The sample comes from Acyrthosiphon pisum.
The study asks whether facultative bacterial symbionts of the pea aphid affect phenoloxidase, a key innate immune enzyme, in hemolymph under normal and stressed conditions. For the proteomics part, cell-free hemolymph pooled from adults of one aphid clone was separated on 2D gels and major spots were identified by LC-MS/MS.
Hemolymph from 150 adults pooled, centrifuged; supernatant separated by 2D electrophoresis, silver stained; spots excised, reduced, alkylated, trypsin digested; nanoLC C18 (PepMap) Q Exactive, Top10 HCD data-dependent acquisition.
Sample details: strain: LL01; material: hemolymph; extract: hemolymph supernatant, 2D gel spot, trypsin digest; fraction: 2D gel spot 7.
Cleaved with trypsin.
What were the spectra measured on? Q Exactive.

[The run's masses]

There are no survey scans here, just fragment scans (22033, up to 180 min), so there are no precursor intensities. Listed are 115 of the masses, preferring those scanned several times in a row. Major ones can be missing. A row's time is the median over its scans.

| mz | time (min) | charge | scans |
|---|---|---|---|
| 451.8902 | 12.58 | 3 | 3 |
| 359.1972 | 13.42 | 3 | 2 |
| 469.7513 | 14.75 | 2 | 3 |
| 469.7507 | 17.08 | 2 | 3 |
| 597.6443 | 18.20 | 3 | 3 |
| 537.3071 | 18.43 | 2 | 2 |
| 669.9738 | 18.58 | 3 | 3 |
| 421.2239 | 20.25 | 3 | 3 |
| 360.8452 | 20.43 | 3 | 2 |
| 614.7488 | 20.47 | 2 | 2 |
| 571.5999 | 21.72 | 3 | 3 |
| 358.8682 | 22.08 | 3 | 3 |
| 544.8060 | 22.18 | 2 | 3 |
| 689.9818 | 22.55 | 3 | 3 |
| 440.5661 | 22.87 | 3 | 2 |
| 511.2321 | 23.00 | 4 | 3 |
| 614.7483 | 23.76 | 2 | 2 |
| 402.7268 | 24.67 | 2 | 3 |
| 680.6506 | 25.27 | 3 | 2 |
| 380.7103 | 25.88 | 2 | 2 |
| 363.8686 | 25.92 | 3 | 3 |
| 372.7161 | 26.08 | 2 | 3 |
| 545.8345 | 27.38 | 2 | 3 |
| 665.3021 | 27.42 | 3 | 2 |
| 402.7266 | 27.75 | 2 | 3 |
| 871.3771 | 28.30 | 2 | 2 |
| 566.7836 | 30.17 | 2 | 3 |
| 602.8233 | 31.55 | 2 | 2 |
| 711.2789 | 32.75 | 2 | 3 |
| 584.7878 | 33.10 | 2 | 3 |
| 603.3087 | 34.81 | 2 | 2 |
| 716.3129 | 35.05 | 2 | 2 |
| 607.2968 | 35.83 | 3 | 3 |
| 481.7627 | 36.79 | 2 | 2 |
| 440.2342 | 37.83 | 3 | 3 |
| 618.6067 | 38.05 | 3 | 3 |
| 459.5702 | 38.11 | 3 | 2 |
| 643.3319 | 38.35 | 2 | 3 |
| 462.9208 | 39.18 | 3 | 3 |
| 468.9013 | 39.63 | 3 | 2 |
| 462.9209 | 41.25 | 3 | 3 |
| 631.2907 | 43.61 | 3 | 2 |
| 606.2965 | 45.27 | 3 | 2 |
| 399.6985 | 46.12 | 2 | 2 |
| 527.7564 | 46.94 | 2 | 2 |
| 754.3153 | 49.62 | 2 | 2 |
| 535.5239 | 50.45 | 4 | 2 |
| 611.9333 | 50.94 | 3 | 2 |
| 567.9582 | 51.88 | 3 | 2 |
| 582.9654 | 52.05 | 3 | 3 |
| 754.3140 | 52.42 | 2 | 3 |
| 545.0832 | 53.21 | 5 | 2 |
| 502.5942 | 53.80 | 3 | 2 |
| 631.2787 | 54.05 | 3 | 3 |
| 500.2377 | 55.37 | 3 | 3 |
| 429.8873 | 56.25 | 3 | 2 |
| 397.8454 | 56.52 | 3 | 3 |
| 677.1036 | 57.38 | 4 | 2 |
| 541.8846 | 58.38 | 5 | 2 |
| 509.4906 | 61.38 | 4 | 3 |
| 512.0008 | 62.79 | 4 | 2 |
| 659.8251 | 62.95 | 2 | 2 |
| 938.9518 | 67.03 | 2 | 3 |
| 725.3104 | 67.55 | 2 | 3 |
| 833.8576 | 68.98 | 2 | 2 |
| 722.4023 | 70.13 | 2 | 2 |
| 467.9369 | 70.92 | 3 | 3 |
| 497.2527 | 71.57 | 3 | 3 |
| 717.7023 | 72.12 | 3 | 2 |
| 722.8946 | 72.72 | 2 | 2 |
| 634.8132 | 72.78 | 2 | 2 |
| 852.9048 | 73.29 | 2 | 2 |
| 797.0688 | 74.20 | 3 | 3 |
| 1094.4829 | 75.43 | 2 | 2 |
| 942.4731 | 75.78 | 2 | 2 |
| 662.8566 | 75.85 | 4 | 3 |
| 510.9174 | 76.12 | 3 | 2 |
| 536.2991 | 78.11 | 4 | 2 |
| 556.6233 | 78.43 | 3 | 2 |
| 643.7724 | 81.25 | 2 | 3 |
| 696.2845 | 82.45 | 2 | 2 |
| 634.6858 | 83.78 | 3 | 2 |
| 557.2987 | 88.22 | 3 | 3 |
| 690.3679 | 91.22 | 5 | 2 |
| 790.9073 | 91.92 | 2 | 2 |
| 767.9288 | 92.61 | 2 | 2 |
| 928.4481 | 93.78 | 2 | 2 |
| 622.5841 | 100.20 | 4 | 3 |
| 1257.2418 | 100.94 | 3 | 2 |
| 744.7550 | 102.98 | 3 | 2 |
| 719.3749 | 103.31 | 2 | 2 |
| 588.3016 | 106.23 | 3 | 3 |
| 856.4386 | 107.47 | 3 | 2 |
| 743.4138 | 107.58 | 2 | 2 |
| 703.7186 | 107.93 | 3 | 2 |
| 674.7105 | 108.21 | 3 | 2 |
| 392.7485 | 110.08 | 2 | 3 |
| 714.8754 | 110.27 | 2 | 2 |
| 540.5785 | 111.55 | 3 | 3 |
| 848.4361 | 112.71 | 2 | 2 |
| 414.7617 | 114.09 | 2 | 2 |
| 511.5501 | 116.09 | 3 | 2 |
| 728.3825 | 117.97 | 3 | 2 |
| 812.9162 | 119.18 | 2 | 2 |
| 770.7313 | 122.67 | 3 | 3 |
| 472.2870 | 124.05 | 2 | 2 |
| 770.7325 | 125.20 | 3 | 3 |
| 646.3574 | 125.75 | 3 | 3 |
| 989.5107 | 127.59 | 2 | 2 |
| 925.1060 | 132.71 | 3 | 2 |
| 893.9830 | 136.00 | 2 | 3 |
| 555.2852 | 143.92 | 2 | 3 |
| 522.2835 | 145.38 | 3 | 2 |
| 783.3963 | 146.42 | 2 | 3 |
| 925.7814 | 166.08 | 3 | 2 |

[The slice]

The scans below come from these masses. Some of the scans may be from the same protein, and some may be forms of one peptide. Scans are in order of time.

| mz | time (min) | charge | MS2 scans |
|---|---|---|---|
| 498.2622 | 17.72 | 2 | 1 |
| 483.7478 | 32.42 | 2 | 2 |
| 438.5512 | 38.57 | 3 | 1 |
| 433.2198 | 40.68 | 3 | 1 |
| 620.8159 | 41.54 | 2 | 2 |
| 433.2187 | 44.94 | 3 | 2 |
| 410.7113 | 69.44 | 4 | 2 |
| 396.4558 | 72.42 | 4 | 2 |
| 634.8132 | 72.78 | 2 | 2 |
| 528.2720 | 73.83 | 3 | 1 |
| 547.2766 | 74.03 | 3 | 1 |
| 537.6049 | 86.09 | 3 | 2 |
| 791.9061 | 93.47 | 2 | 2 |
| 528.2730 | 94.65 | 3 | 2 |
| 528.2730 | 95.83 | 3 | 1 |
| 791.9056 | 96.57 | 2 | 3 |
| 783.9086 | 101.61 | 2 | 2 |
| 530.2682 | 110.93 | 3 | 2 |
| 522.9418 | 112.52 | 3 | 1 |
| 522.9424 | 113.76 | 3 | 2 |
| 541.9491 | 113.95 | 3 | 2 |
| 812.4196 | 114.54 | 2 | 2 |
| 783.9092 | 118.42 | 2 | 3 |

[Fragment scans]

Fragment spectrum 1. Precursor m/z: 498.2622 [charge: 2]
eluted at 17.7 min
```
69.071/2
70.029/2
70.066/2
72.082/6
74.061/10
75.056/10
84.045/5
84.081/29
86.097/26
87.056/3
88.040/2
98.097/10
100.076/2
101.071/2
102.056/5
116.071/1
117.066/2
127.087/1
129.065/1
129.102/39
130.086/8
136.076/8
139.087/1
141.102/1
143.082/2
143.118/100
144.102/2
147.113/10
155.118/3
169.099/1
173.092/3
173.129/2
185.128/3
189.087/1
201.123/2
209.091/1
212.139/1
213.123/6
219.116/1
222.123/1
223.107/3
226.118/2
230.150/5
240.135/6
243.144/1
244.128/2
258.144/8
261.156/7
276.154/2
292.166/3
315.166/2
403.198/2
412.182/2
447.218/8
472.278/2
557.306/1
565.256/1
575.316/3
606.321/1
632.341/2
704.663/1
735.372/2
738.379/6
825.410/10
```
Leading candidate: (cam)-ISYKGENK (probable)
Assigned peaks: 84.045 -> Imm-E-18 | 84.081 -> Imm-K-17 | 86.097 -> Imm-L/I | 87.056 -> Imm-N | 102.056 -> Imm-E | 129.102 -> y1-18 | 130.086 -> y1-17 | 136.076 -> Imm-Y | 143.118 -> a1 | 147.113 -> y1 | 230.150 -> a2 | 240.135 -> b2-18 | 243.144 -> y2-18 | 244.128 -> y2-17 | 258.144 -> b2 | 261.156 -> y2 | 292.166 -> internal YK | 315.166 -> internal KGE | 403.198 -> b3-18 | 447.218 -> y4 | 557.306 -> y5-18 | 575.316 -> y5 | 606.321 -> b5 | 735.372 -> b6 | 738.379 -> y6 | 825.410 -> y7

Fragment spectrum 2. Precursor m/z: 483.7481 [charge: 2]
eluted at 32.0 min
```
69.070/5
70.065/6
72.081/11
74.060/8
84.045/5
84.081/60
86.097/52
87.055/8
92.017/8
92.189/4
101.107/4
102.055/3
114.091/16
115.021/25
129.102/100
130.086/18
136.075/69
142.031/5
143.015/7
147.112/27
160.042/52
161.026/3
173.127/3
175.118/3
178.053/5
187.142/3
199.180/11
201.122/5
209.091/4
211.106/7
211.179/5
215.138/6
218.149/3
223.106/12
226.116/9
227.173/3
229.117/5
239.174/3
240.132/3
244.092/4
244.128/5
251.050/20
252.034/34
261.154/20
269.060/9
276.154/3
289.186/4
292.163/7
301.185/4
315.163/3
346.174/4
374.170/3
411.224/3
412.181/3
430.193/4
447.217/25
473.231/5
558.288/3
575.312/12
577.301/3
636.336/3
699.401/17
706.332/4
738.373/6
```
Relative to scan 1, this peptide measures about 29.03 Da lighter. The peaks in common include scan 1's y1, y2, y4, y5 and y6. Moved by the same mass: that scan's b2 to 229.117, b5 to 577.301, b6 to 706.332.
Leading candidate: (fo)-ISYKGENK (probable)
Assigned peaks: 84.045 -> Imm-E-18 | 84.081 -> Imm-K-17 | 86.097 -> Imm-L/I | 87.055 -> Imm-N | 101.107 -> Imm-K | 102.055 -> Imm-E | 114.091 -> a1 | 129.102 -> y1-18 | 130.086 -> y1-17 | 136.075 -> Imm-Y | 147.112 -> y1 | 201.122 -> a2 | 211.106 -> b2-18 | 229.117 -> b2 | 244.128 -> y2-17 | 261.154 -> y2 | 315.163 -> internal KGE | 374.170 -> b3-18 | 430.193 -> y4-17 | 447.217 -> y4 | 558.288 -> y5-17 | 575.312 -> y5 | 577.301 -> b5 | 706.332 -> b6 | 738.373 -> y6

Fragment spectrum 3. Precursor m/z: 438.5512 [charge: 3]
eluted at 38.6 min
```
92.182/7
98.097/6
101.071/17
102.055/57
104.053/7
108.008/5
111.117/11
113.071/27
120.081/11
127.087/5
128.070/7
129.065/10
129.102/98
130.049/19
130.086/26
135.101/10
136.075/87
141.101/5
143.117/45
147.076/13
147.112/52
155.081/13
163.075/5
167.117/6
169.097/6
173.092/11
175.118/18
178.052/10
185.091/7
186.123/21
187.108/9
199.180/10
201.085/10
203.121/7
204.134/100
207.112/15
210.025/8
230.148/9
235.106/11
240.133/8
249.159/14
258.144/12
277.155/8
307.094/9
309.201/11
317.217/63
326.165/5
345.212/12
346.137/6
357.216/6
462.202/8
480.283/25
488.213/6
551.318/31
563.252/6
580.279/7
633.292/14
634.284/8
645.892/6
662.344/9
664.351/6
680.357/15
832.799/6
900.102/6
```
Leading candidate: (cam)-M(ox)KETAEAYLGK (favoured)
Assigned peaks: 102.055 -> Imm-E | 104.053 -> Imm-M | 129.102 -> y1-18 | 130.086 -> y1-17 | 136.075 -> Imm-Y | 147.112 -> y1 | 155.081 -> internal TA-18 | 173.092 -> internal TA | 186.123 -> y2-18 | 187.108 -> y2-17 | 201.085 -> internal AE | 204.134 -> y2 | 207.112 -> internal AY-28 | 230.148 -> internal KE-28 | 235.106 -> internal AY | 240.133 -> internal KE-18 | 249.159 -> internal YL-28 | 258.144 -> internal KE | 277.155 -> internal YL | 317.217 -> y3 | 462.202 -> b3 | 480.283 -> y4 | 551.318 -> y5 | 563.252 -> b4 | 634.284 -> b5 | 662.344 -> y6-18 | 680.357 -> y6

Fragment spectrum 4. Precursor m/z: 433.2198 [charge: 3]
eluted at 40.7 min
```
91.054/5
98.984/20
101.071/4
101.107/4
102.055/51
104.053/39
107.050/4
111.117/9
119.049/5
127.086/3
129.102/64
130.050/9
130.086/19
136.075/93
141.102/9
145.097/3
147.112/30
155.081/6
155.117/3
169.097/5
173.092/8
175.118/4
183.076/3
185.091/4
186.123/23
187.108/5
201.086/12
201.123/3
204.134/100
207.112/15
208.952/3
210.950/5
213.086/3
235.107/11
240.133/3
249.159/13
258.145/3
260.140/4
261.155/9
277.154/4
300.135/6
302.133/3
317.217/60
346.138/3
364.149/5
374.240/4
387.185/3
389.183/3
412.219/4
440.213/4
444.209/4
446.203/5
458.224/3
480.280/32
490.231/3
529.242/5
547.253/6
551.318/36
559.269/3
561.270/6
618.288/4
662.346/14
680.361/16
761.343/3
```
Leading candidate: (cam)-MKETAEAYLGK (favoured)
Assigned peaks: 101.107 -> Imm-K | 102.055 -> Imm-E | 104.053 -> Imm-M | 129.102 -> y1-18 | 130.086 -> y1-17 | 136.075 -> Imm-Y | 145.097 -> internal TA-28 | 147.112 -> y1 | 155.081 -> internal TA-18 | 173.092 -> internal TA | 183.076 -> internal AE-18 | 186.123 -> y2-18 | 187.108 -> y2-17 | 201.086 -> internal AE | 204.134 -> y2 | 207.112 -> internal AY-28 | 235.107 -> internal AY | 240.133 -> internal KE-18 | 249.159 -> internal YL-28 | 258.145 -> internal KE | 277.154 -> internal YL | 300.135 -> b2-17 | 302.133 -> internal ETA | 317.217 -> y3 | 346.138 -> internal EAY-18 | 364.149 -> internal EAY | 446.203 -> b3 | 480.280 -> y4 | 529.242 -> b4-18 | 547.253 -> b4 | 551.318 -> y5 | 618.288 -> b5 | 662.346 -> y6-18 | 680.361 -> y6

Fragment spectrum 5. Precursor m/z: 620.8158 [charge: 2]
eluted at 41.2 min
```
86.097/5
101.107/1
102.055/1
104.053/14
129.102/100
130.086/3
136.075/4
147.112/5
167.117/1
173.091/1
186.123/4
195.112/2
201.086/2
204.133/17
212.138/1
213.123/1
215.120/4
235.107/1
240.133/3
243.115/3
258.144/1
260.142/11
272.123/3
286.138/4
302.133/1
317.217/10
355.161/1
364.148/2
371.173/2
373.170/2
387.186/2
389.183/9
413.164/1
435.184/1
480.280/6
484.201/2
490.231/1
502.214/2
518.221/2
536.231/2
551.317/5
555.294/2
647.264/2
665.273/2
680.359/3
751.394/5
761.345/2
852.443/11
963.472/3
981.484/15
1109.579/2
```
Leading candidate: MKETAEAYLGK (secure)
Assigned peaks: 86.097 -> Imm-L/I | 101.107 -> Imm-K | 102.055 -> Imm-E | 104.053 -> Imm-M | 129.102 -> y1-18 | 130.086 -> y1-17 | 136.075 -> Imm-Y | 147.112 -> y1 | 173.091 -> internal TA | 186.123 -> y2-18 | 201.086 -> internal AE | 204.133 -> y2 | 235.107 -> internal AY | 240.133 -> internal KE-18 | 243.115 -> b2-17 | 258.144 -> internal KE | 260.142 -> b2 | 272.123 -> internal AEA | 302.133 -> internal ETA | 317.217 -> y3 | 364.148 -> internal EAY | 371.173 -> b3-18 | 373.170 -> internal TAEA | 389.183 -> b3 | 435.184 -> internal AEAY | 480.280 -> y4 | 490.231 -> b4 | 551.317 -> y5 | 555.294 -> y10(2+) | 680.359 -> y6 | 751.394 -> y7 | 761.345 -> b7 | 852.443 -> y8 | 963.472 -> y9-18 | 981.484 -> y9 | 1109.579 -> y10

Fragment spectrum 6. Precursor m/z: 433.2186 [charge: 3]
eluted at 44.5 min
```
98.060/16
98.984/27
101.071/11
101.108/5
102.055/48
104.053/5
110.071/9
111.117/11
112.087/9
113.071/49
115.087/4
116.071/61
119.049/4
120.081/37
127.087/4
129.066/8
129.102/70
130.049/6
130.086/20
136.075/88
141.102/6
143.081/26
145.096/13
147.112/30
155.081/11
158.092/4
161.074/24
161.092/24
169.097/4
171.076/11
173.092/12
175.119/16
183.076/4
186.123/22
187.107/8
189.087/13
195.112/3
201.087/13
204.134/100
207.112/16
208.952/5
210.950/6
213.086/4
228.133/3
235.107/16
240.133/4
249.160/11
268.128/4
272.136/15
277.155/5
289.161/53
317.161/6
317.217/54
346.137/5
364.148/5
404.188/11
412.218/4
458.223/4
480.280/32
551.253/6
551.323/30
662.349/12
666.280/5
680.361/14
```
Relative to scan 5, the neutral mass is about 57.02 Da heavier. Recurring here: scan 5's y1, y2, y3, y4 and y6. Shifted by that mass: that scan's b2 to 317.161.
Leading candidate: (cam)-MKETAEAYLGK (favoured)
Assigned peaks: 101.108 -> Imm-K | 102.055 -> Imm-E | 104.053 -> Imm-M | 129.102 -> y1-18 | 130.086 -> y1-17 | 136.075 -> Imm-Y | 147.112 -> y1 | 161.074 -> a1 | 186.123 -> y2-18 | 187.107 -> y2-17 | 204.134 -> y2 | 317.161 -> b2 | 317.217 -> y3 | 346.137 -> internal EAY-18 | 364.148 -> internal EAY | 480.280 -> y4 | 662.349 -> y6-18 | 680.361 -> y6

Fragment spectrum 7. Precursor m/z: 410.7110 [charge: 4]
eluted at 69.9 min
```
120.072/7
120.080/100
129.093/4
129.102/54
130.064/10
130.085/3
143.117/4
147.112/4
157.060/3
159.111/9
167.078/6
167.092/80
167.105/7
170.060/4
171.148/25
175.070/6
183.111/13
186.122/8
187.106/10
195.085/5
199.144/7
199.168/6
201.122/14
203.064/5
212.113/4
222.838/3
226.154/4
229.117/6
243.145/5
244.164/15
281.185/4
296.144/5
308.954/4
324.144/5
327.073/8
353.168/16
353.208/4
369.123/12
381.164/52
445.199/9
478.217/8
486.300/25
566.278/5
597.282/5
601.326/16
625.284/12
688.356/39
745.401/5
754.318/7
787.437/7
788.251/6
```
Leading candidate: (cam)-HWPFEVVSDGGKPK (favoured); else H(cam)WPFEVVSDGGKPK (outside chance)
Assigned peaks (top candidate): 120.080 -> Imm-F | 129.102 -> y1-18 | 130.085 -> y1-17 | 147.112 -> y1 | 159.111 -> internal VS-28 | 167.092 -> a1 | 171.148 -> internal VV-28 | 175.070 -> internal SD-28 | 186.122 -> internal GK | 187.106 -> internal VS | 195.085 -> b1 | 199.144 -> internal VV | 201.122 -> internal EV-28 | 203.064 -> internal SD | 226.154 -> y2-18 | 229.117 -> internal EV | 243.145 -> internal GGK | 244.164 -> y2 | 353.168 -> a2 | 381.164 -> b2 | 478.217 -> b3 | 486.300 -> y5 | 601.326 -> y6 | 625.284 -> b4 | 688.356 -> y7 | 754.318 -> b5

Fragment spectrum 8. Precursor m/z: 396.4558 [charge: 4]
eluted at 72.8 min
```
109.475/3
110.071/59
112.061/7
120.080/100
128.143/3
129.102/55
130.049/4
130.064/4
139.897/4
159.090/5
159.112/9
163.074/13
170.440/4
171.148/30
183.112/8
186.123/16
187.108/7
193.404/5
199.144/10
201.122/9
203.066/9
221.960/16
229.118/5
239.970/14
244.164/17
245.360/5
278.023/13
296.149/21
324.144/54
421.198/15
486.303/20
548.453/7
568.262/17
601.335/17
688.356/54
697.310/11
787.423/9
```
Leading candidate: HWPFEVVSDGGKPK (secure)
Assigned peaks: 110.071 -> Imm-H | 120.080 -> Imm-F | 129.102 -> y1-18 | 159.090 -> Imm-W | 159.112 -> internal VS-28 | 171.148 -> internal VV-28 | 186.123 -> internal GK | 187.108 -> internal VS | 199.144 -> internal VV | 201.122 -> internal EV-28 | 203.066 -> internal SD | 229.118 -> internal EV | 244.164 -> y2 | 296.149 -> a2 | 324.144 -> b2 | 421.198 -> b3 | 486.303 -> y5 | 568.262 -> b4 | 601.335 -> y6 | 688.356 -> y7 | 697.310 -> b5 | 787.423 -> y8

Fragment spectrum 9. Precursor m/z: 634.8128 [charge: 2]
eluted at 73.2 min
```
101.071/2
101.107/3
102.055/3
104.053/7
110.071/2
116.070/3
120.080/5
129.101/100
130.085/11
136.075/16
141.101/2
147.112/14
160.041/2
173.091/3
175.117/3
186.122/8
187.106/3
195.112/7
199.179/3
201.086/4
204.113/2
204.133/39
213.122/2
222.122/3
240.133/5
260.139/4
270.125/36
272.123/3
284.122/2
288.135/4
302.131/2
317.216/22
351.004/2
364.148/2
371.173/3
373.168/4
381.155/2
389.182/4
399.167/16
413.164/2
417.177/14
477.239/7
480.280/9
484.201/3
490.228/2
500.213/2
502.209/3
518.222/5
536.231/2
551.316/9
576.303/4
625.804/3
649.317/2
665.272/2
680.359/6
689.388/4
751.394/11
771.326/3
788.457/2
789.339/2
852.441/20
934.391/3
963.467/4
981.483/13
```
Compared with scan 5, the neutral mass is about 27.99 Da heavier. Recurring here: scan 5's y2, y3, y4, y5, y6, y7, y8 and y9. Moved by the same mass: that scan's b2 to 288.135, b3 to 417.177, b4 to 518.222, b7 to 789.339.
Leading candidate: (fo)-MKETAEAYLGK (probable)
Assigned peaks: 101.107 -> Imm-K | 102.055 -> Imm-E | 104.053 -> Imm-M | 129.101 -> y1-18 | 130.085 -> y1-17 | 136.075 -> Imm-Y | 147.112 -> y1 | 160.041 -> b1 | 173.091 -> internal TA | 186.122 -> y2-18 | 187.106 -> y2-17 | 201.086 -> internal AE | 204.133 -> y2 | 260.139 -> a2 | 270.125 -> b2-18 | 272.123 -> internal AEA | 284.122 -> internal ETA-18 | 288.135 -> b2 | 302.131 -> internal ETA | 317.216 -> y3 | 364.148 -> internal EAY | 373.168 -> internal TAEA | 389.182 -> a3 | 399.167 -> b3-18 | 417.177 -> b3 | 480.280 -> y4 | 490.228 -> a4 | 500.213 -> b4-18 | 518.222 -> b4 | 551.316 -> y5 | 625.804 -> precursor-18(2+) | 680.359 -> y6 | 751.394 -> y7 | 771.326 -> b7-18 | 789.339 -> b7 | 852.441 -> y8 | 934.391 -> b8-18 | 963.467 -> y9-18 | 981.483 -> y9

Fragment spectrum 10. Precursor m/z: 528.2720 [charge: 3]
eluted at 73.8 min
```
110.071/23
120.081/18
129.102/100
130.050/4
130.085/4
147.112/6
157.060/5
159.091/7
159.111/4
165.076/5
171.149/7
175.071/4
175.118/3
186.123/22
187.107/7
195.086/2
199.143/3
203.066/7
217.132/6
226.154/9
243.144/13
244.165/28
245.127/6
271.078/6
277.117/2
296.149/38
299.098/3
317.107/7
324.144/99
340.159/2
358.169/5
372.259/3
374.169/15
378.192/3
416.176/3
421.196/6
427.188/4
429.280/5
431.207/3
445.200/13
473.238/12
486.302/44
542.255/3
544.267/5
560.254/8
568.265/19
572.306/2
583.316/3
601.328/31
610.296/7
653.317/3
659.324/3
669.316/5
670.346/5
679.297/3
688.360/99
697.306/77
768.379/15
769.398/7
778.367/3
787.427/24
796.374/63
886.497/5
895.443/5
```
Same neutral mass as scan 8, in a different charge state. Shared peaks include that scan's b3, b4, b5, y2, y5, y6, y7 and y8.
Leading candidate: HWPFEVVSDGGKPK (secure)
Assigned peaks: 110.071 -> Imm-H | 120.081 -> Imm-F | 129.102 -> y1-18 | 130.085 -> y1-17 | 147.112 -> y1 | 159.091 -> Imm-W | 159.111 -> internal VS-28 | 171.149 -> internal VV-28 | 175.071 -> internal SD-28 | 186.123 -> internal GK | 187.107 -> internal VS | 199.143 -> internal VV | 203.066 -> internal SD | 217.132 -> internal PF-28 | 226.154 -> y2-18 | 243.144 -> internal GGK | 244.165 -> y2 | 245.127 -> internal PF | 277.117 -> internal FE | 296.149 -> a2 | 317.107 -> internal SDGG | 324.144 -> b2 | 358.169 -> internal DGGK | 372.259 -> y3 | 374.169 -> internal PFE | 421.196 -> b3 | 429.280 -> y4 | 431.207 -> internal WPF | 473.238 -> internal PFEV | 486.302 -> y5 | 568.265 -> b4 | 572.306 -> internal PFEVV | 583.316 -> y6-18 | 601.328 -> y6 | 669.316 -> a5 | 670.346 -> y7-18 | 679.297 -> b5-18 | 688.360 -> y7 | 697.306 -> b5 | 768.379 -> a6 | 778.367 -> b6-18 | 787.427 -> y8 | 796.374 -> b6 | 886.497 -> y9 | 895.443 -> b7

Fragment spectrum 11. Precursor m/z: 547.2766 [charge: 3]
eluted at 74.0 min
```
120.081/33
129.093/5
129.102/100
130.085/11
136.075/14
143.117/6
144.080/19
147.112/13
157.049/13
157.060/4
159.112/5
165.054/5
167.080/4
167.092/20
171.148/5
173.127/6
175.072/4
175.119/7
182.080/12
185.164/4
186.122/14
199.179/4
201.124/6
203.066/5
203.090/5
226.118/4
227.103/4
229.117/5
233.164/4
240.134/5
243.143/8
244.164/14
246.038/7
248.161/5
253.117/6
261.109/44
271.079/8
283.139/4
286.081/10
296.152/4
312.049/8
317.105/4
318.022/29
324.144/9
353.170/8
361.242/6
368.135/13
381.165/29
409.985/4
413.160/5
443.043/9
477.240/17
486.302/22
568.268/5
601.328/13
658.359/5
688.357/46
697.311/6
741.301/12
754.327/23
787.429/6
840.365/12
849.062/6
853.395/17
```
Against scan 10, the neutral mass is about 57.01 Da heavier. Recurring here: scan 10's y1, y2, y5, y6, y7 and y8. Shifted by that mass: scan 10's b2 to 381.165, b5 to 754.327, b6 to 853.395.
Leading candidate: (cam)-HWPFEVVSDGGKPK (uncertain); else H(cam)WPFEVVSDGGKPK (outside chance)
Assigned peaks (top candidate): 120.081 -> Imm-F | 129.102 -> y1-18 | 130.085 -> y1-17 | 147.112 -> y1 | 167.092 -> a1 | 182.080 -> b2-18(2+) | 243.143 -> internal GGK | 244.164 -> y2 | 317.105 -> internal SDGG | 353.170 -> a2 | 381.165 -> b2 | 486.302 -> y5 | 601.328 -> y6 | 688.357 -> y7 | 754.327 -> b5 | 787.429 -> y8 | 853.395 -> b6

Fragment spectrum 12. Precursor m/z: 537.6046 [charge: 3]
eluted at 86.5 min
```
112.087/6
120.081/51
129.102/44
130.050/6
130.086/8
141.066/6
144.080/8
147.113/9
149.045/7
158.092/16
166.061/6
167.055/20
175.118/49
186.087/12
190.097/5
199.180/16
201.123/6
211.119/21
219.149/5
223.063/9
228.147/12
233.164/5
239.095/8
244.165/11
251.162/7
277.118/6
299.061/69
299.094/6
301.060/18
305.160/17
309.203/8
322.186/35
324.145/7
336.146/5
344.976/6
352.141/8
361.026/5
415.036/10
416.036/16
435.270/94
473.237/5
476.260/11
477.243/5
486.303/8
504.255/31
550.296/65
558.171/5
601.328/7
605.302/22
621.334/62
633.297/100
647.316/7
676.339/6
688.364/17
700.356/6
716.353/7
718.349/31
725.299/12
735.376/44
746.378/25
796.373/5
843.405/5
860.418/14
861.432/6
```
Against scan 10, the neutral mass is about 28.00 Da heavier. Shared peaks include that scan's y1, y2, y5, y6 and y7. Shifted by that mass: scan 10's b2 to 352.141, b5 to 725.299.
Leading candidate: (fo)-HWPFEVVSDGGKPK (probable)
Assigned peaks: 120.081 -> Imm-F | 129.102 -> y1-18 | 130.086 -> y1-17 | 147.113 -> y1 | 166.061 -> b1 | 244.165 -> y2 | 324.145 -> a2 | 352.141 -> b2 | 486.303 -> y5 | 601.328 -> y6 | 621.334 -> y12-18(2+) | 688.364 -> y7 | 725.299 -> b5

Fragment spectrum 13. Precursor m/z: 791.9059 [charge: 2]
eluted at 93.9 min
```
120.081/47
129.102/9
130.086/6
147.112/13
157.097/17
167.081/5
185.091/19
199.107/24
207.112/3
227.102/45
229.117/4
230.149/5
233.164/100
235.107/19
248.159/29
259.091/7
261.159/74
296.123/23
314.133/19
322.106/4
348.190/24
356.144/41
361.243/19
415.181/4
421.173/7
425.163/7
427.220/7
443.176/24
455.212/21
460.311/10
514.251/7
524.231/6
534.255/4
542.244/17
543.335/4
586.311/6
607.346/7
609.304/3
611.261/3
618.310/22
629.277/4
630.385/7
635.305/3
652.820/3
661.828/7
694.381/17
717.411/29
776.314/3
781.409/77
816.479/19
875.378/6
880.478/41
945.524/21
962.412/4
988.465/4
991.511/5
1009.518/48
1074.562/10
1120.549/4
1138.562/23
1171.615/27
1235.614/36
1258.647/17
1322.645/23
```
Leading candidate: IFSPEEVSSM(ox)VLTK (secure)
Assigned peaks: 120.081 -> Imm-F | 129.102 -> y1-18 | 130.086 -> y1-17 | 147.112 -> y1 | 157.097 -> internal SP-28 | 167.081 -> internal SP-18 | 185.091 -> internal SP | 199.107 -> internal PE-28 | 207.112 -> internal FS-28 | 227.102 -> internal PE | 229.117 -> internal EV | 230.149 -> y2-18 | 233.164 -> a2 | 235.107 -> internal FS | 248.159 -> y2 | 259.091 -> internal EE | 261.159 -> b2 | 296.123 -> internal SPE-18 | 314.133 -> internal SPE | 322.106 -> internal SSM(ox) | 348.190 -> b3 | 356.144 -> internal PEE | 361.243 -> y3 | 421.173 -> internal VSSM(ox) | 443.176 -> internal SPEE | 455.212 -> internal PEEV | 460.311 -> y4 | 542.244 -> internal PEEVS | 586.311 -> y11-64(2+) | 607.346 -> y5 | 609.304 -> y11-18(2+) | 618.310 -> y11(2+) | 629.277 -> internal PEEVSS | 652.820 -> y12-18(2+) | 661.828 -> y12(2+) | 694.381 -> y6 | 717.411 -> y7-64 | 781.409 -> y7 | 816.479 -> y8-64 | 880.478 -> y8 | 945.524 -> y9-64 | 991.511 -> y9-18 | 1009.518 -> y9 | 1074.562 -> y10-64 | 1120.549 -> y10-18 | 1138.562 -> y10 | 1171.615 -> y11-64 | 1235.614 -> y11 | 1258.647 -> y12-64 | 1322.645 -> y12

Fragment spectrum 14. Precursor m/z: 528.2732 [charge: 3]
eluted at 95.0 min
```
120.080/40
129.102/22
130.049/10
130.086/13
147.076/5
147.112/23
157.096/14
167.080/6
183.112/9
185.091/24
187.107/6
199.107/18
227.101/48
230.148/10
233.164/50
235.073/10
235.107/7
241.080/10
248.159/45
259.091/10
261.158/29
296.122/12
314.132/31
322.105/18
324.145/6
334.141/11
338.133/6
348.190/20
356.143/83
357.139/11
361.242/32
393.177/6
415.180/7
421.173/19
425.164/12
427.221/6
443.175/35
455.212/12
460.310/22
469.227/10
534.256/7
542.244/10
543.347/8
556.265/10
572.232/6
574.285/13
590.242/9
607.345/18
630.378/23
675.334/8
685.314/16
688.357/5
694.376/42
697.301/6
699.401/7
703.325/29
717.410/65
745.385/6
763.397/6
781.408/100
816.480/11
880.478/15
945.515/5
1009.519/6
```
The same neutral mass as scan 13, at another charge. The peaks in common include scan 13's y2, y3, y4, y5, y6, y7, y8 and y9.
Leading candidate: IFSPEEVSSM(ox)VLTK (secure)
Assigned peaks: 120.080 -> Imm-F | 129.102 -> y1-18 | 130.086 -> y1-17 | 147.112 -> y1 | 157.096 -> internal SP-28 | 167.080 -> internal SP-18 | 185.091 -> internal SP | 187.107 -> internal VS | 199.107 -> internal PE-28 | 227.101 -> internal PE | 230.148 -> y2-18 | 233.164 -> a2 | 235.073 -> internal SM(ox) | 235.107 -> internal FS | 241.080 -> internal EE-18 | 248.159 -> y2 | 259.091 -> internal EE | 261.158 -> b2 | 296.122 -> internal SPE-18 | 314.132 -> internal SPE | 322.105 -> internal SSM(ox) | 334.141 -> internal SM(ox)V | 338.133 -> internal PEE-18 | 348.190 -> b3 | 356.143 -> internal PEE | 361.242 -> y3 | 421.173 -> internal VSSM(ox) | 443.175 -> internal SPEE | 455.212 -> internal PEEV | 460.310 -> y4 | 542.244 -> internal PEEVS | 543.347 -> y5-64 | 574.285 -> b5 | 607.345 -> y5 | 630.378 -> y6-64 | 675.334 -> a6 | 685.314 -> b6-18 | 694.376 -> y6 | 703.325 -> b6 | 717.410 -> y7-64 | 763.397 -> y7-18 | 781.408 -> y7 | 816.480 -> y8-64 | 880.478 -> y8 | 945.515 -> y9-64 | 1009.519 -> y9

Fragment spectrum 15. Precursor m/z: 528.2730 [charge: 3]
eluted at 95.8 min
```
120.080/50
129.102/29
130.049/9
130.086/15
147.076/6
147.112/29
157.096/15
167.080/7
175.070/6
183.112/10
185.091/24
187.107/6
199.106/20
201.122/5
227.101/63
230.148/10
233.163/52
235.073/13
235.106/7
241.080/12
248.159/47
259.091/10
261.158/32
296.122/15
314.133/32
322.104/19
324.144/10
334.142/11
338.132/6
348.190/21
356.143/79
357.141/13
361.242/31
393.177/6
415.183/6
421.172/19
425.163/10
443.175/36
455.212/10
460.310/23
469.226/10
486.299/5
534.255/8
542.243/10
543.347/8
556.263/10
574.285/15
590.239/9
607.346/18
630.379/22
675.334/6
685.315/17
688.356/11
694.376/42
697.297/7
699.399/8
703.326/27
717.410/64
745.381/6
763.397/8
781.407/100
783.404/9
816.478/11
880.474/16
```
The same neutral mass as scan 13, at another charge, but 2 min later. Shared peaks include scan 13's y1, y2, y3, y4, y5, y6, y7 and y8.
Leading candidate: IFSPEEVSSM(ox)VLTK (secure)
Assigned peaks: 120.080 -> Imm-F | 129.102 -> y1-18 | 130.086 -> y1-17 | 147.076 -> internal SS-28 | 147.112 -> y1 | 157.096 -> internal SP-28 | 167.080 -> internal SP-18 | 175.070 -> internal SS | 185.091 -> internal SP | 187.107 -> internal VS | 199.106 -> internal PE-28 | 227.101 -> internal PE | 230.148 -> y2-18 | 233.163 -> a2 | 235.073 -> internal SM(ox) | 235.106 -> internal FS | 241.080 -> internal EE-18 | 248.159 -> y2 | 259.091 -> internal EE | 261.158 -> b2 | 296.122 -> internal SPE-18 | 314.133 -> internal SPE | 322.104 -> internal SSM(ox) | 334.142 -> internal SM(ox)V | 338.132 -> internal PEE-18 | 348.190 -> b3 | 356.143 -> internal PEE | 361.242 -> y3 | 421.172 -> internal VSSM(ox) | 443.175 -> internal SPEE | 455.212 -> internal PEEV | 460.310 -> y4 | 542.243 -> internal PEEVS | 543.347 -> y5-64 | 574.285 -> b5 | 607.346 -> y5 | 630.379 -> y6-64 | 675.334 -> a6 | 685.315 -> b6-18 | 694.376 -> y6 | 703.326 -> b6 | 717.410 -> y7-64 | 763.397 -> y7-18 | 781.407 -> y7 | 816.478 -> y8-64 | 880.474 -> y8

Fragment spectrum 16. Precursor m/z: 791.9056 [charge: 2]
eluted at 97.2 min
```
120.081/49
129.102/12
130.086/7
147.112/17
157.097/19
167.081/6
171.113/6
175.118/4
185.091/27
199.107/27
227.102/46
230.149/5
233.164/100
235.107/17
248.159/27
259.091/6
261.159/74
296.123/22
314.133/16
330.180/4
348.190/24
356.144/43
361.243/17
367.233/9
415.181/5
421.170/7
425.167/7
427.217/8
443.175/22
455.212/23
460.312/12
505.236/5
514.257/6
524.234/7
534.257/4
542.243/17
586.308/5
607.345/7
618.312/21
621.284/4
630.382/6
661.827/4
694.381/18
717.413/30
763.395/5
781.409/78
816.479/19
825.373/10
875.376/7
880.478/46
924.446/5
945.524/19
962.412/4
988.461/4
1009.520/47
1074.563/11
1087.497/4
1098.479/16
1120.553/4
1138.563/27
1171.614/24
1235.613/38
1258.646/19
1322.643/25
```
The same neutral mass as scan 15, at another charge. Shared peaks include that scan's y1, y2, y3, y4, y5, y6, y7 and y8.
Leading candidate: IFSPEEVSSM(ox)VLTK (secure)
Assigned peaks: 120.081 -> Imm-F | 129.102 -> y1-18 | 130.086 -> y1-17 | 147.112 -> y1 | 157.097 -> internal SP-28 | 167.081 -> internal SP-18 | 185.091 -> internal SP | 199.107 -> internal PE-28 | 227.102 -> internal PE | 230.149 -> y2-18 | 233.164 -> a2 | 235.107 -> internal FS | 248.159 -> y2 | 259.091 -> internal EE | 261.159 -> b2 | 296.123 -> internal SPE-18 | 314.133 -> internal SPE | 330.180 -> b3-18 | 348.190 -> b3 | 356.144 -> internal PEE | 361.243 -> y3 | 421.170 -> internal VSSM(ox) | 443.175 -> internal SPEE | 455.212 -> internal PEEV | 460.312 -> y4 | 542.243 -> internal PEEVS | 586.308 -> y11-64(2+) | 607.345 -> y5 | 618.312 -> y11(2+) | 630.382 -> y6-64 | 661.827 -> y12(2+) | 694.381 -> y6 | 717.413 -> y7-64 | 763.395 -> y7-18 | 781.409 -> y7 | 816.479 -> y8-64 | 880.478 -> y8 | 945.524 -> y9-64 | 1009.520 -> y9 | 1074.563 -> y10-64 | 1120.553 -> y10-18 | 1138.563 -> y10 | 1171.614 -> y11-64 | 1235.613 -> y11 | 1258.646 -> y12-64 | 1322.643 -> y12

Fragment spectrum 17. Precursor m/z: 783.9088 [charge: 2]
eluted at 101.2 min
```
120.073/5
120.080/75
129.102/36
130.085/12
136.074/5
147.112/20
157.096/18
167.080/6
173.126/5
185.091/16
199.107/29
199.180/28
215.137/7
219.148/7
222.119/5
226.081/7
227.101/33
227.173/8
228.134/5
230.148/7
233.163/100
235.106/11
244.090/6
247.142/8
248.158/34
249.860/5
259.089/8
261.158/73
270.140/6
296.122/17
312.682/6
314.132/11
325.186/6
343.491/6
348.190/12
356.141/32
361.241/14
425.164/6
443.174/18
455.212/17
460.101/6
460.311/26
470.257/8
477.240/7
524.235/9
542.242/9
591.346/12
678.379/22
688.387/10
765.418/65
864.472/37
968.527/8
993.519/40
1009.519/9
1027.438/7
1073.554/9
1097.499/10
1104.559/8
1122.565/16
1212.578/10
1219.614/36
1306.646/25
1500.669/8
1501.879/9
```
Compared with scan 16, this peptide measures about 15.99 Da lighter. Recurring here: scan 16's b2, b3, y1, y2, y3 and y4. Moved by the same mass: that scan's y5 to 591.346, y6 to 678.379, y7 to 765.418, y8 to 864.472, y9 to 993.519.
Leading candidate: IFSPEEVSSMVLTK (secure)
Assigned peaks: 120.080 -> Imm-F | 129.102 -> y1-18 | 130.085 -> y1-17 | 147.112 -> y1 | 157.096 -> internal SP-28 | 167.080 -> internal SP-18 | 185.091 -> internal SP | 199.107 -> internal PE-28 | 215.137 -> internal LT | 227.101 -> internal PE | 230.148 -> y2-18 | 233.163 -> a2 | 235.106 -> internal FS | 248.158 -> y2 | 259.089 -> internal EE | 261.158 -> b2 | 296.122 -> internal SPE-18 | 314.132 -> internal SPE | 348.190 -> b3 | 356.141 -> internal PEE | 361.241 -> y3 | 443.174 -> internal SPEE | 455.212 -> internal PEEV | 460.311 -> y4 | 542.242 -> internal PEEVS | 591.346 -> y5 | 678.379 -> y6 | 765.418 -> y7 | 864.472 -> y8 | 993.519 -> y9 | 1104.559 -> y10-18 | 1122.565 -> y10 | 1219.614 -> y11 | 1306.646 -> y12

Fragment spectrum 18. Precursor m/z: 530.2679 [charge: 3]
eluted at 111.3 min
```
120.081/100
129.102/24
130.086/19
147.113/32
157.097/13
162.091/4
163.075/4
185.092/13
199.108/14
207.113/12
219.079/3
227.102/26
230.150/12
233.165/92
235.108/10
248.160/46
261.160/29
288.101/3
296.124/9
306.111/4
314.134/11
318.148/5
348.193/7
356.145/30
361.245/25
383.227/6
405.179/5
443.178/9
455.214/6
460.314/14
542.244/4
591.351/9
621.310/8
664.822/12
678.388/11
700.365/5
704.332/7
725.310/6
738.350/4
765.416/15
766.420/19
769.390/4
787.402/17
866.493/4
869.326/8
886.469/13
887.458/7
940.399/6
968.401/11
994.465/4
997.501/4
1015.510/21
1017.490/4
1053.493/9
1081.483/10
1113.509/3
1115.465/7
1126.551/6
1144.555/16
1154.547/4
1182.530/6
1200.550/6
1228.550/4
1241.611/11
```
Compared with scan 17, this peptide measures about 21.98 Da heavier. The peaks in common include scan 17's b3, y1, y2, y3, y4, y5, y6 and y7. Shifted by that mass: scan 17's y9 to 1015.510, y10 to 1144.555, y11 to 1241.611.
Leading candidate: IFSPEEVSSMVLTK plus a sodium ion in place of a proton (+21.982 Da), site not determined (probable)
Assigned peaks: 120.081 -> Imm-F | 129.102 -> y1-18 | 130.086 -> y1-17 | 147.113 -> y1 | 157.097 -> internal SP-28 | 185.092 -> internal SP | 199.108 -> internal PE-28 | 207.113 -> internal FS-28 | 219.079 -> internal SM | 227.102 -> internal PE | 230.150 -> y2-18 | 233.165 -> a2 | 235.108 -> internal FS | 248.160 -> y2 | 261.160 -> b2 | 288.101 -> internal SSM-18 | 296.124 -> internal SPE-18 | 306.111 -> internal SSM | 314.134 -> internal SPE | 318.148 -> internal SMV | 348.193 -> b3 | 361.245 -> y3 | 405.179 -> internal VSSM | 460.314 -> y4 | 591.351 -> y5 | 621.310 -> y11(2+) | 664.822 -> y12(2+) | 678.388 -> y6 | 725.310 -> b6 | 738.350 -> y13(2+) | 765.416 -> y7 | 997.501 -> y9-18 | 1015.510 -> y9 | 1126.551 -> y10-18 | 1144.555 -> y10 | 1228.550 -> b11 | 1241.611 -> y11

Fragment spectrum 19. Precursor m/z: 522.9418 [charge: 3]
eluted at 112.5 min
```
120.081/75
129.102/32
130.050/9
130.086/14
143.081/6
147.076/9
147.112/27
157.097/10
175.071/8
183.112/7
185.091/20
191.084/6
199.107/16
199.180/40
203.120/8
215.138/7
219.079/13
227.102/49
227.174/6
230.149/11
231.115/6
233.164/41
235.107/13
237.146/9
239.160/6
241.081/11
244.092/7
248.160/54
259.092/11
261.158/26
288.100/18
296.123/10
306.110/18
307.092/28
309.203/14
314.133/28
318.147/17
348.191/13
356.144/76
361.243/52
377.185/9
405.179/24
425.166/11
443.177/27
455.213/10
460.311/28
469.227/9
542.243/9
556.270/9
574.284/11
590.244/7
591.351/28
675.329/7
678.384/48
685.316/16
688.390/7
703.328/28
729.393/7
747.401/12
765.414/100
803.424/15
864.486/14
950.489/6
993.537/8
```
The same neutral mass as scan 17, at another charge, but 11 min later. Recurring here: that scan's y1, y2, y3, y4, y5, y6, y7 and y8.
Leading candidate: IFSPEEVSSMVLTK (secure)
Assigned peaks: 120.081 -> Imm-F | 129.102 -> y1-18 | 130.086 -> y1-17 | 147.076 -> internal SS-28 | 147.112 -> y1 | 157.097 -> internal SP-28 | 175.071 -> internal SS | 185.091 -> internal SP | 191.084 -> internal SM-28 | 199.107 -> internal PE-28 | 203.120 -> internal MV-28 | 215.138 -> internal LT | 219.079 -> internal SM | 227.102 -> internal PE | 230.149 -> y2-18 | 231.115 -> internal MV | 233.164 -> a2 | 235.107 -> internal FS | 241.081 -> internal EE-18 | 248.160 -> y2 | 259.092 -> internal EE | 261.158 -> b2 | 288.100 -> internal SSM-18 | 296.123 -> internal SPE-18 | 306.110 -> internal SSM | 314.133 -> internal SPE | 318.147 -> internal SMV | 348.191 -> b3 | 356.144 -> internal PEE | 361.243 -> y3 | 405.179 -> internal VSSM | 443.177 -> internal SPEE | 455.213 -> internal PEEV | 460.311 -> y4 | 542.243 -> internal PEEVS | 556.270 -> b5-18 | 574.284 -> b5 | 591.351 -> y5 | 675.329 -> a6 | 678.384 -> y6 | 685.316 -> b6-18 | 703.328 -> b6 | 747.401 -> y7-18 | 765.414 -> y7 | 864.486 -> y8

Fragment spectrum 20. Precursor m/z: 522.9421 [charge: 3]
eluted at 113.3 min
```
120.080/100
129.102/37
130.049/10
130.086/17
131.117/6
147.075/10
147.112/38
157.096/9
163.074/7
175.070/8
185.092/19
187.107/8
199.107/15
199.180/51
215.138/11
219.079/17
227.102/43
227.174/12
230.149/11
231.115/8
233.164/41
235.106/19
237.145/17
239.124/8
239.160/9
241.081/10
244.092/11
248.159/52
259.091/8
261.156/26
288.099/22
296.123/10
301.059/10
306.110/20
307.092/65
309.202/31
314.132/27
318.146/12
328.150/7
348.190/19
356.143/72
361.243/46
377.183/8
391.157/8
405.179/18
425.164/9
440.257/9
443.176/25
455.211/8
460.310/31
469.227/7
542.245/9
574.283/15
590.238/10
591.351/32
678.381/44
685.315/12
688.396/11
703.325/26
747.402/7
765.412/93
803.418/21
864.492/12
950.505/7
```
The same precursor as scan 19. Shared peaks include scan 19's b6, y1, y2, y3, y4, y5, y6 and y7.
Leading candidate: IFSPEEVSSMVLTK (secure)
Assigned peaks: 120.080 -> Imm-F | 129.102 -> y1-18 | 130.086 -> y1-17 | 147.075 -> internal SS-28 | 147.112 -> y1 | 157.096 -> internal SP-28 | 175.070 -> internal SS | 185.092 -> internal SP | 187.107 -> internal VS | 199.107 -> internal PE-28 | 215.138 -> internal LT | 219.079 -> internal SM | 227.102 -> internal PE | 230.149 -> y2-18 | 231.115 -> internal MV | 233.164 -> a2 | 235.106 -> internal FS | 241.081 -> internal EE-18 | 248.159 -> y2 | 259.091 -> internal EE | 261.156 -> b2 | 288.099 -> internal SSM-18 | 296.123 -> internal SPE-18 | 306.110 -> internal SSM | 314.132 -> internal SPE | 318.146 -> internal SMV | 348.190 -> b3 | 356.143 -> internal PEE | 361.243 -> y3 | 405.179 -> internal VSSM | 443.176 -> internal SPEE | 455.211 -> internal PEEV | 460.310 -> y4 | 542.245 -> internal PEEVS | 574.283 -> b5 | 591.351 -> y5 | 678.381 -> y6 | 685.315 -> b6-18 | 703.325 -> b6 | 747.402 -> y7-18 | 765.412 -> y7

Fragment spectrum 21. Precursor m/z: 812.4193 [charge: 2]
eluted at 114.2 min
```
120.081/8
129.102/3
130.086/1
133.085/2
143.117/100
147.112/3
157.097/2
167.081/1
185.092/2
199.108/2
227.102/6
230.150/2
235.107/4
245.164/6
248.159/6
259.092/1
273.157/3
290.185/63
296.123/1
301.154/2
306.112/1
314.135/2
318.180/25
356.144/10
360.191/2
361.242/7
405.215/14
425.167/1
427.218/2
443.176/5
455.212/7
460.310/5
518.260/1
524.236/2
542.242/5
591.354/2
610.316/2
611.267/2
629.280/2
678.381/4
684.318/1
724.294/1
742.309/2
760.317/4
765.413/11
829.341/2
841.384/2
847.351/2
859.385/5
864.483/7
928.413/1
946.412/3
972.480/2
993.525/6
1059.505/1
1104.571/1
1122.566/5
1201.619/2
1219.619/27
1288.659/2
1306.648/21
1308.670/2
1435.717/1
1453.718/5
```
Against scan 20, the neutral mass is about 57.02 Da heavier. Shared peaks include that scan's y1, y2, y3, y4, y5, y6 and y7. Shifted by that mass: that scan's b2 to 318.180, b3 to 405.215.
Leading candidate: (cam)-IFSPEEVSSMVLTK (favoured)
Assigned peaks: 120.081 -> Imm-F | 129.102 -> y1-18 | 130.086 -> y1-17 | 143.117 -> a1 | 147.112 -> y1 | 157.097 -> internal SP-28 | 167.081 -> internal SP-18 | 185.092 -> internal SP | 199.108 -> internal PE-28 | 227.102 -> internal PE | 230.150 -> y2-18 | 235.107 -> internal FS | 248.159 -> y2 | 259.092 -> internal EE | 290.185 -> a2 | 296.123 -> internal SPE-18 | 306.112 -> internal SSM | 314.135 -> internal SPE | 318.180 -> b2 | 356.144 -> internal PEE | 361.242 -> y3 | 405.215 -> b3 | 443.176 -> internal SPEE | 455.212 -> internal PEEV | 460.310 -> y4 | 542.242 -> internal PEEVS | 591.354 -> y5 | 610.316 -> y11(2+) | 678.381 -> y6 | 765.413 -> y7 | 864.483 -> y8 | 993.525 -> y9 | 1122.566 -> y10 | 1201.619 -> y11-18 | 1219.619 -> y11 | 1306.648 -> y12 | 1435.717 -> y13-18 | 1453.718 -> y13

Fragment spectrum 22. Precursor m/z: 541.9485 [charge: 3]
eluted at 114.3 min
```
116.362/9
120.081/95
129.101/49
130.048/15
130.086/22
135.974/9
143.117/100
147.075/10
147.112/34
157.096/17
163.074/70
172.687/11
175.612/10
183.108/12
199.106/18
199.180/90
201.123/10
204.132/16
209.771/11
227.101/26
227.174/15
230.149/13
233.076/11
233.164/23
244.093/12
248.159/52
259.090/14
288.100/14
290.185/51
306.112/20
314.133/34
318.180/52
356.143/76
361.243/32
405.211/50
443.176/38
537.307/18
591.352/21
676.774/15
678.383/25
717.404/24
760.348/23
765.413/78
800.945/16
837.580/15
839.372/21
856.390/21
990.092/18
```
Compared with scan 20, this peptide measures about 57.02 Da heavier. Recurring here: that scan's y1, y2, y3, y5, y6 and y7. Moved by the same mass: scan 20's b2 to 318.180, b3 to 405.211, b6 to 760.348.
Leading candidate: (cam)-IFSPEEVSSMVLTK (favoured)
Assigned peaks: 120.081 -> Imm-F | 129.101 -> y1-18 | 130.086 -> y1-17 | 143.117 -> a1 | 147.112 -> y1 | 199.106 -> internal PE-28 | 227.101 -> internal PE | 230.149 -> y2-18 | 248.159 -> y2 | 259.090 -> internal EE | 288.100 -> internal SSM-18 | 290.185 -> a2 | 306.112 -> internal SSM | 314.133 -> internal SPE | 318.180 -> b2 | 356.143 -> internal PEE | 361.243 -> y3 | 405.211 -> b3 | 443.176 -> internal SPEE | 591.352 -> y5 | 678.383 -> y6 | 760.348 -> b6 | 765.413 -> y7

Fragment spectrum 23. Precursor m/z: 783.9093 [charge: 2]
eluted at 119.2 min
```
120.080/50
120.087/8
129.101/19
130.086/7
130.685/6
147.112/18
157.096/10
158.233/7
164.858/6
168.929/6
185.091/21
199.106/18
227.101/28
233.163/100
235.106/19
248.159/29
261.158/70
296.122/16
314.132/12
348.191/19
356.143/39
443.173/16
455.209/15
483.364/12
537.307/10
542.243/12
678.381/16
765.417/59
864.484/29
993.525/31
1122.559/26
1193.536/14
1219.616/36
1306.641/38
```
Same neutral mass as scan 20, in a different charge state, but 6 min later. Shared peaks include scan 20's b2, b3, y1, y2, y6 and y7.
Leading candidate: IFSPEEVSSMVLTK (secure)
Assigned peaks: 120.080 -> Imm-F | 129.101 -> y1-18 | 130.086 -> y1-17 | 147.112 -> y1 | 157.096 -> internal SP-28 | 185.091 -> internal SP | 199.106 -> internal PE-28 | 227.101 -> internal PE | 233.163 -> a2 | 235.106 -> internal FS | 248.159 -> y2 | 261.158 -> b2 | 296.122 -> internal SPE-18 | 314.132 -> internal SPE | 348.191 -> b3 | 356.143 -> internal PEE | 443.173 -> internal SPEE | 455.209 -> internal PEEV | 542.243 -> internal PEEVS | 678.381 -> y6 | 765.417 -> y7 | 864.484 -> y8 | 993.525 -> y9 | 1122.559 -> y10 | 1219.616 -> y11 | 1306.641 -> y12

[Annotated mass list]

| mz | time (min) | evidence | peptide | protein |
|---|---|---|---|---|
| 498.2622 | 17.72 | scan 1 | (cam)-ISYKGENK | Heat shock 70 kDa protein cognate 4 (A0A8R2A6W2) |
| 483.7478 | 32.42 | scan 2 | (fo)-ISYKGENK | Heat shock 70 kDa protein cognate 4 (A0A8R2A6W2) |
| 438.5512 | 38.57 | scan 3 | (cam)-M(ox)KETAEAYLGK (uncertain) | Heat shock 70 kDa protein cognate 4 (A0A8R2A6W2), if the peptide is right |
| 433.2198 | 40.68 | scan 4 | (cam)-MKETAEAYLGK (uncertain) | Heat shock 70 kDa protein cognate 4 (A0A8R2A6W2), if the peptide is right |
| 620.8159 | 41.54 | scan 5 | MKETAEAYLGK | Heat shock 70 kDa protein cognate 4 (A0A8R2A6W2) |
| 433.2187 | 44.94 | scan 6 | (cam)-MKETAEAYLGK (uncertain) | Heat shock 70 kDa protein cognate 4 (A0A8R2A6W2), if the peptide is right |
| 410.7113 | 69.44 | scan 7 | (cam)-HWPFEVVSDGGKPK (site uncertain) | Heat shock 70 kDa protein cognate 4 (A0A8R2A6W2) |
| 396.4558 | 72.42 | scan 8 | HWPFEVVSDGGKPK | Heat shock 70 kDa protein cognate 4 (A0A8R2A6W2) |
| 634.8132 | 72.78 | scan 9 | (fo)-MKETAEAYLGK | Heat shock 70 kDa protein cognate 4 (A0A8R2A6W2) |
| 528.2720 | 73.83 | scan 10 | HWPFEVVSDGGKPK | Heat shock 70 kDa protein cognate 4 (A0A8R2A6W2) |
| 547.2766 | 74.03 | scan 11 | (cam)-HWPFEVVSDGGKPK (uncertain) | Heat shock 70 kDa protein cognate 4 (A0A8R2A6W2), if the peptide is right |
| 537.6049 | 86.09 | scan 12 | (fo)-HWPFEVVSDGGKPK | Heat shock 70 kDa protein cognate 4 (A0A8R2A6W2) |
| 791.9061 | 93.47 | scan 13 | IFSPEEVSSM(ox)VLTK | Heat shock 70 kDa protein cognate 4 (A0A8R2A6W2) |
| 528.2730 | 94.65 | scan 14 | IFSPEEVSSM(ox)VLTK | Heat shock 70 kDa protein cognate 4 (A0A8R2A6W2) |
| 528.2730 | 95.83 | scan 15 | IFSPEEVSSM(ox)VLTK | Heat shock 70 kDa protein cognate 4 (A0A8R2A6W2) |
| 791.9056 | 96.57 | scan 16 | IFSPEEVSSM(ox)VLTK | Heat shock 70 kDa protein cognate 4 (A0A8R2A6W2) |
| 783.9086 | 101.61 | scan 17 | IFSPEEVSSMVLTK | Heat shock 70 kDa protein cognate 4 (A0A8R2A6W2) |
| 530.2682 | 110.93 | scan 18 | IFSPEEVSSMVLTK + a sodium ion in place of a proton (+21.982 Da) (site open) | Heat shock 70 kDa protein cognate 4 (A0A8R2A6W2) |
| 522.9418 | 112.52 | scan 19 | IFSPEEVSSMVLTK | Heat shock 70 kDa protein cognate 4 (A0A8R2A6W2) |
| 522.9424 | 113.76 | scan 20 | IFSPEEVSSMVLTK | Heat shock 70 kDa protein cognate 4 (A0A8R2A6W2) |
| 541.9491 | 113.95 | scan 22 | (cam)-IFSPEEVSSMVLTK (uncertain) | Heat shock 70 kDa protein cognate 4 (A0A8R2A6W2), if the peptide is right |
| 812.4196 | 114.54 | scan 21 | (cam)-IFSPEEVSSMVLTK (uncertain) | Heat shock 70 kDa protein cognate 4 (A0A8R2A6W2), if the peptide is right |
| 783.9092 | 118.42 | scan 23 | IFSPEEVSSMVLTK | Heat shock 70 kDa protein cognate 4 (A0A8R2A6W2) |

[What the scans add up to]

- Scans 1, 2, 5, 7, 8, 9, 10, 12, 13, 14, 15, 16, 17, 18, 19, 20 and 23: 4 peptides of Heat shock 70 kDa protein cognate 4 (A0A8R2A6W2). These scans cover residues 90-103 and 106-138 of its 654 residues. Scans 3, 4, 6, 11, 21 and 22 may belong here too.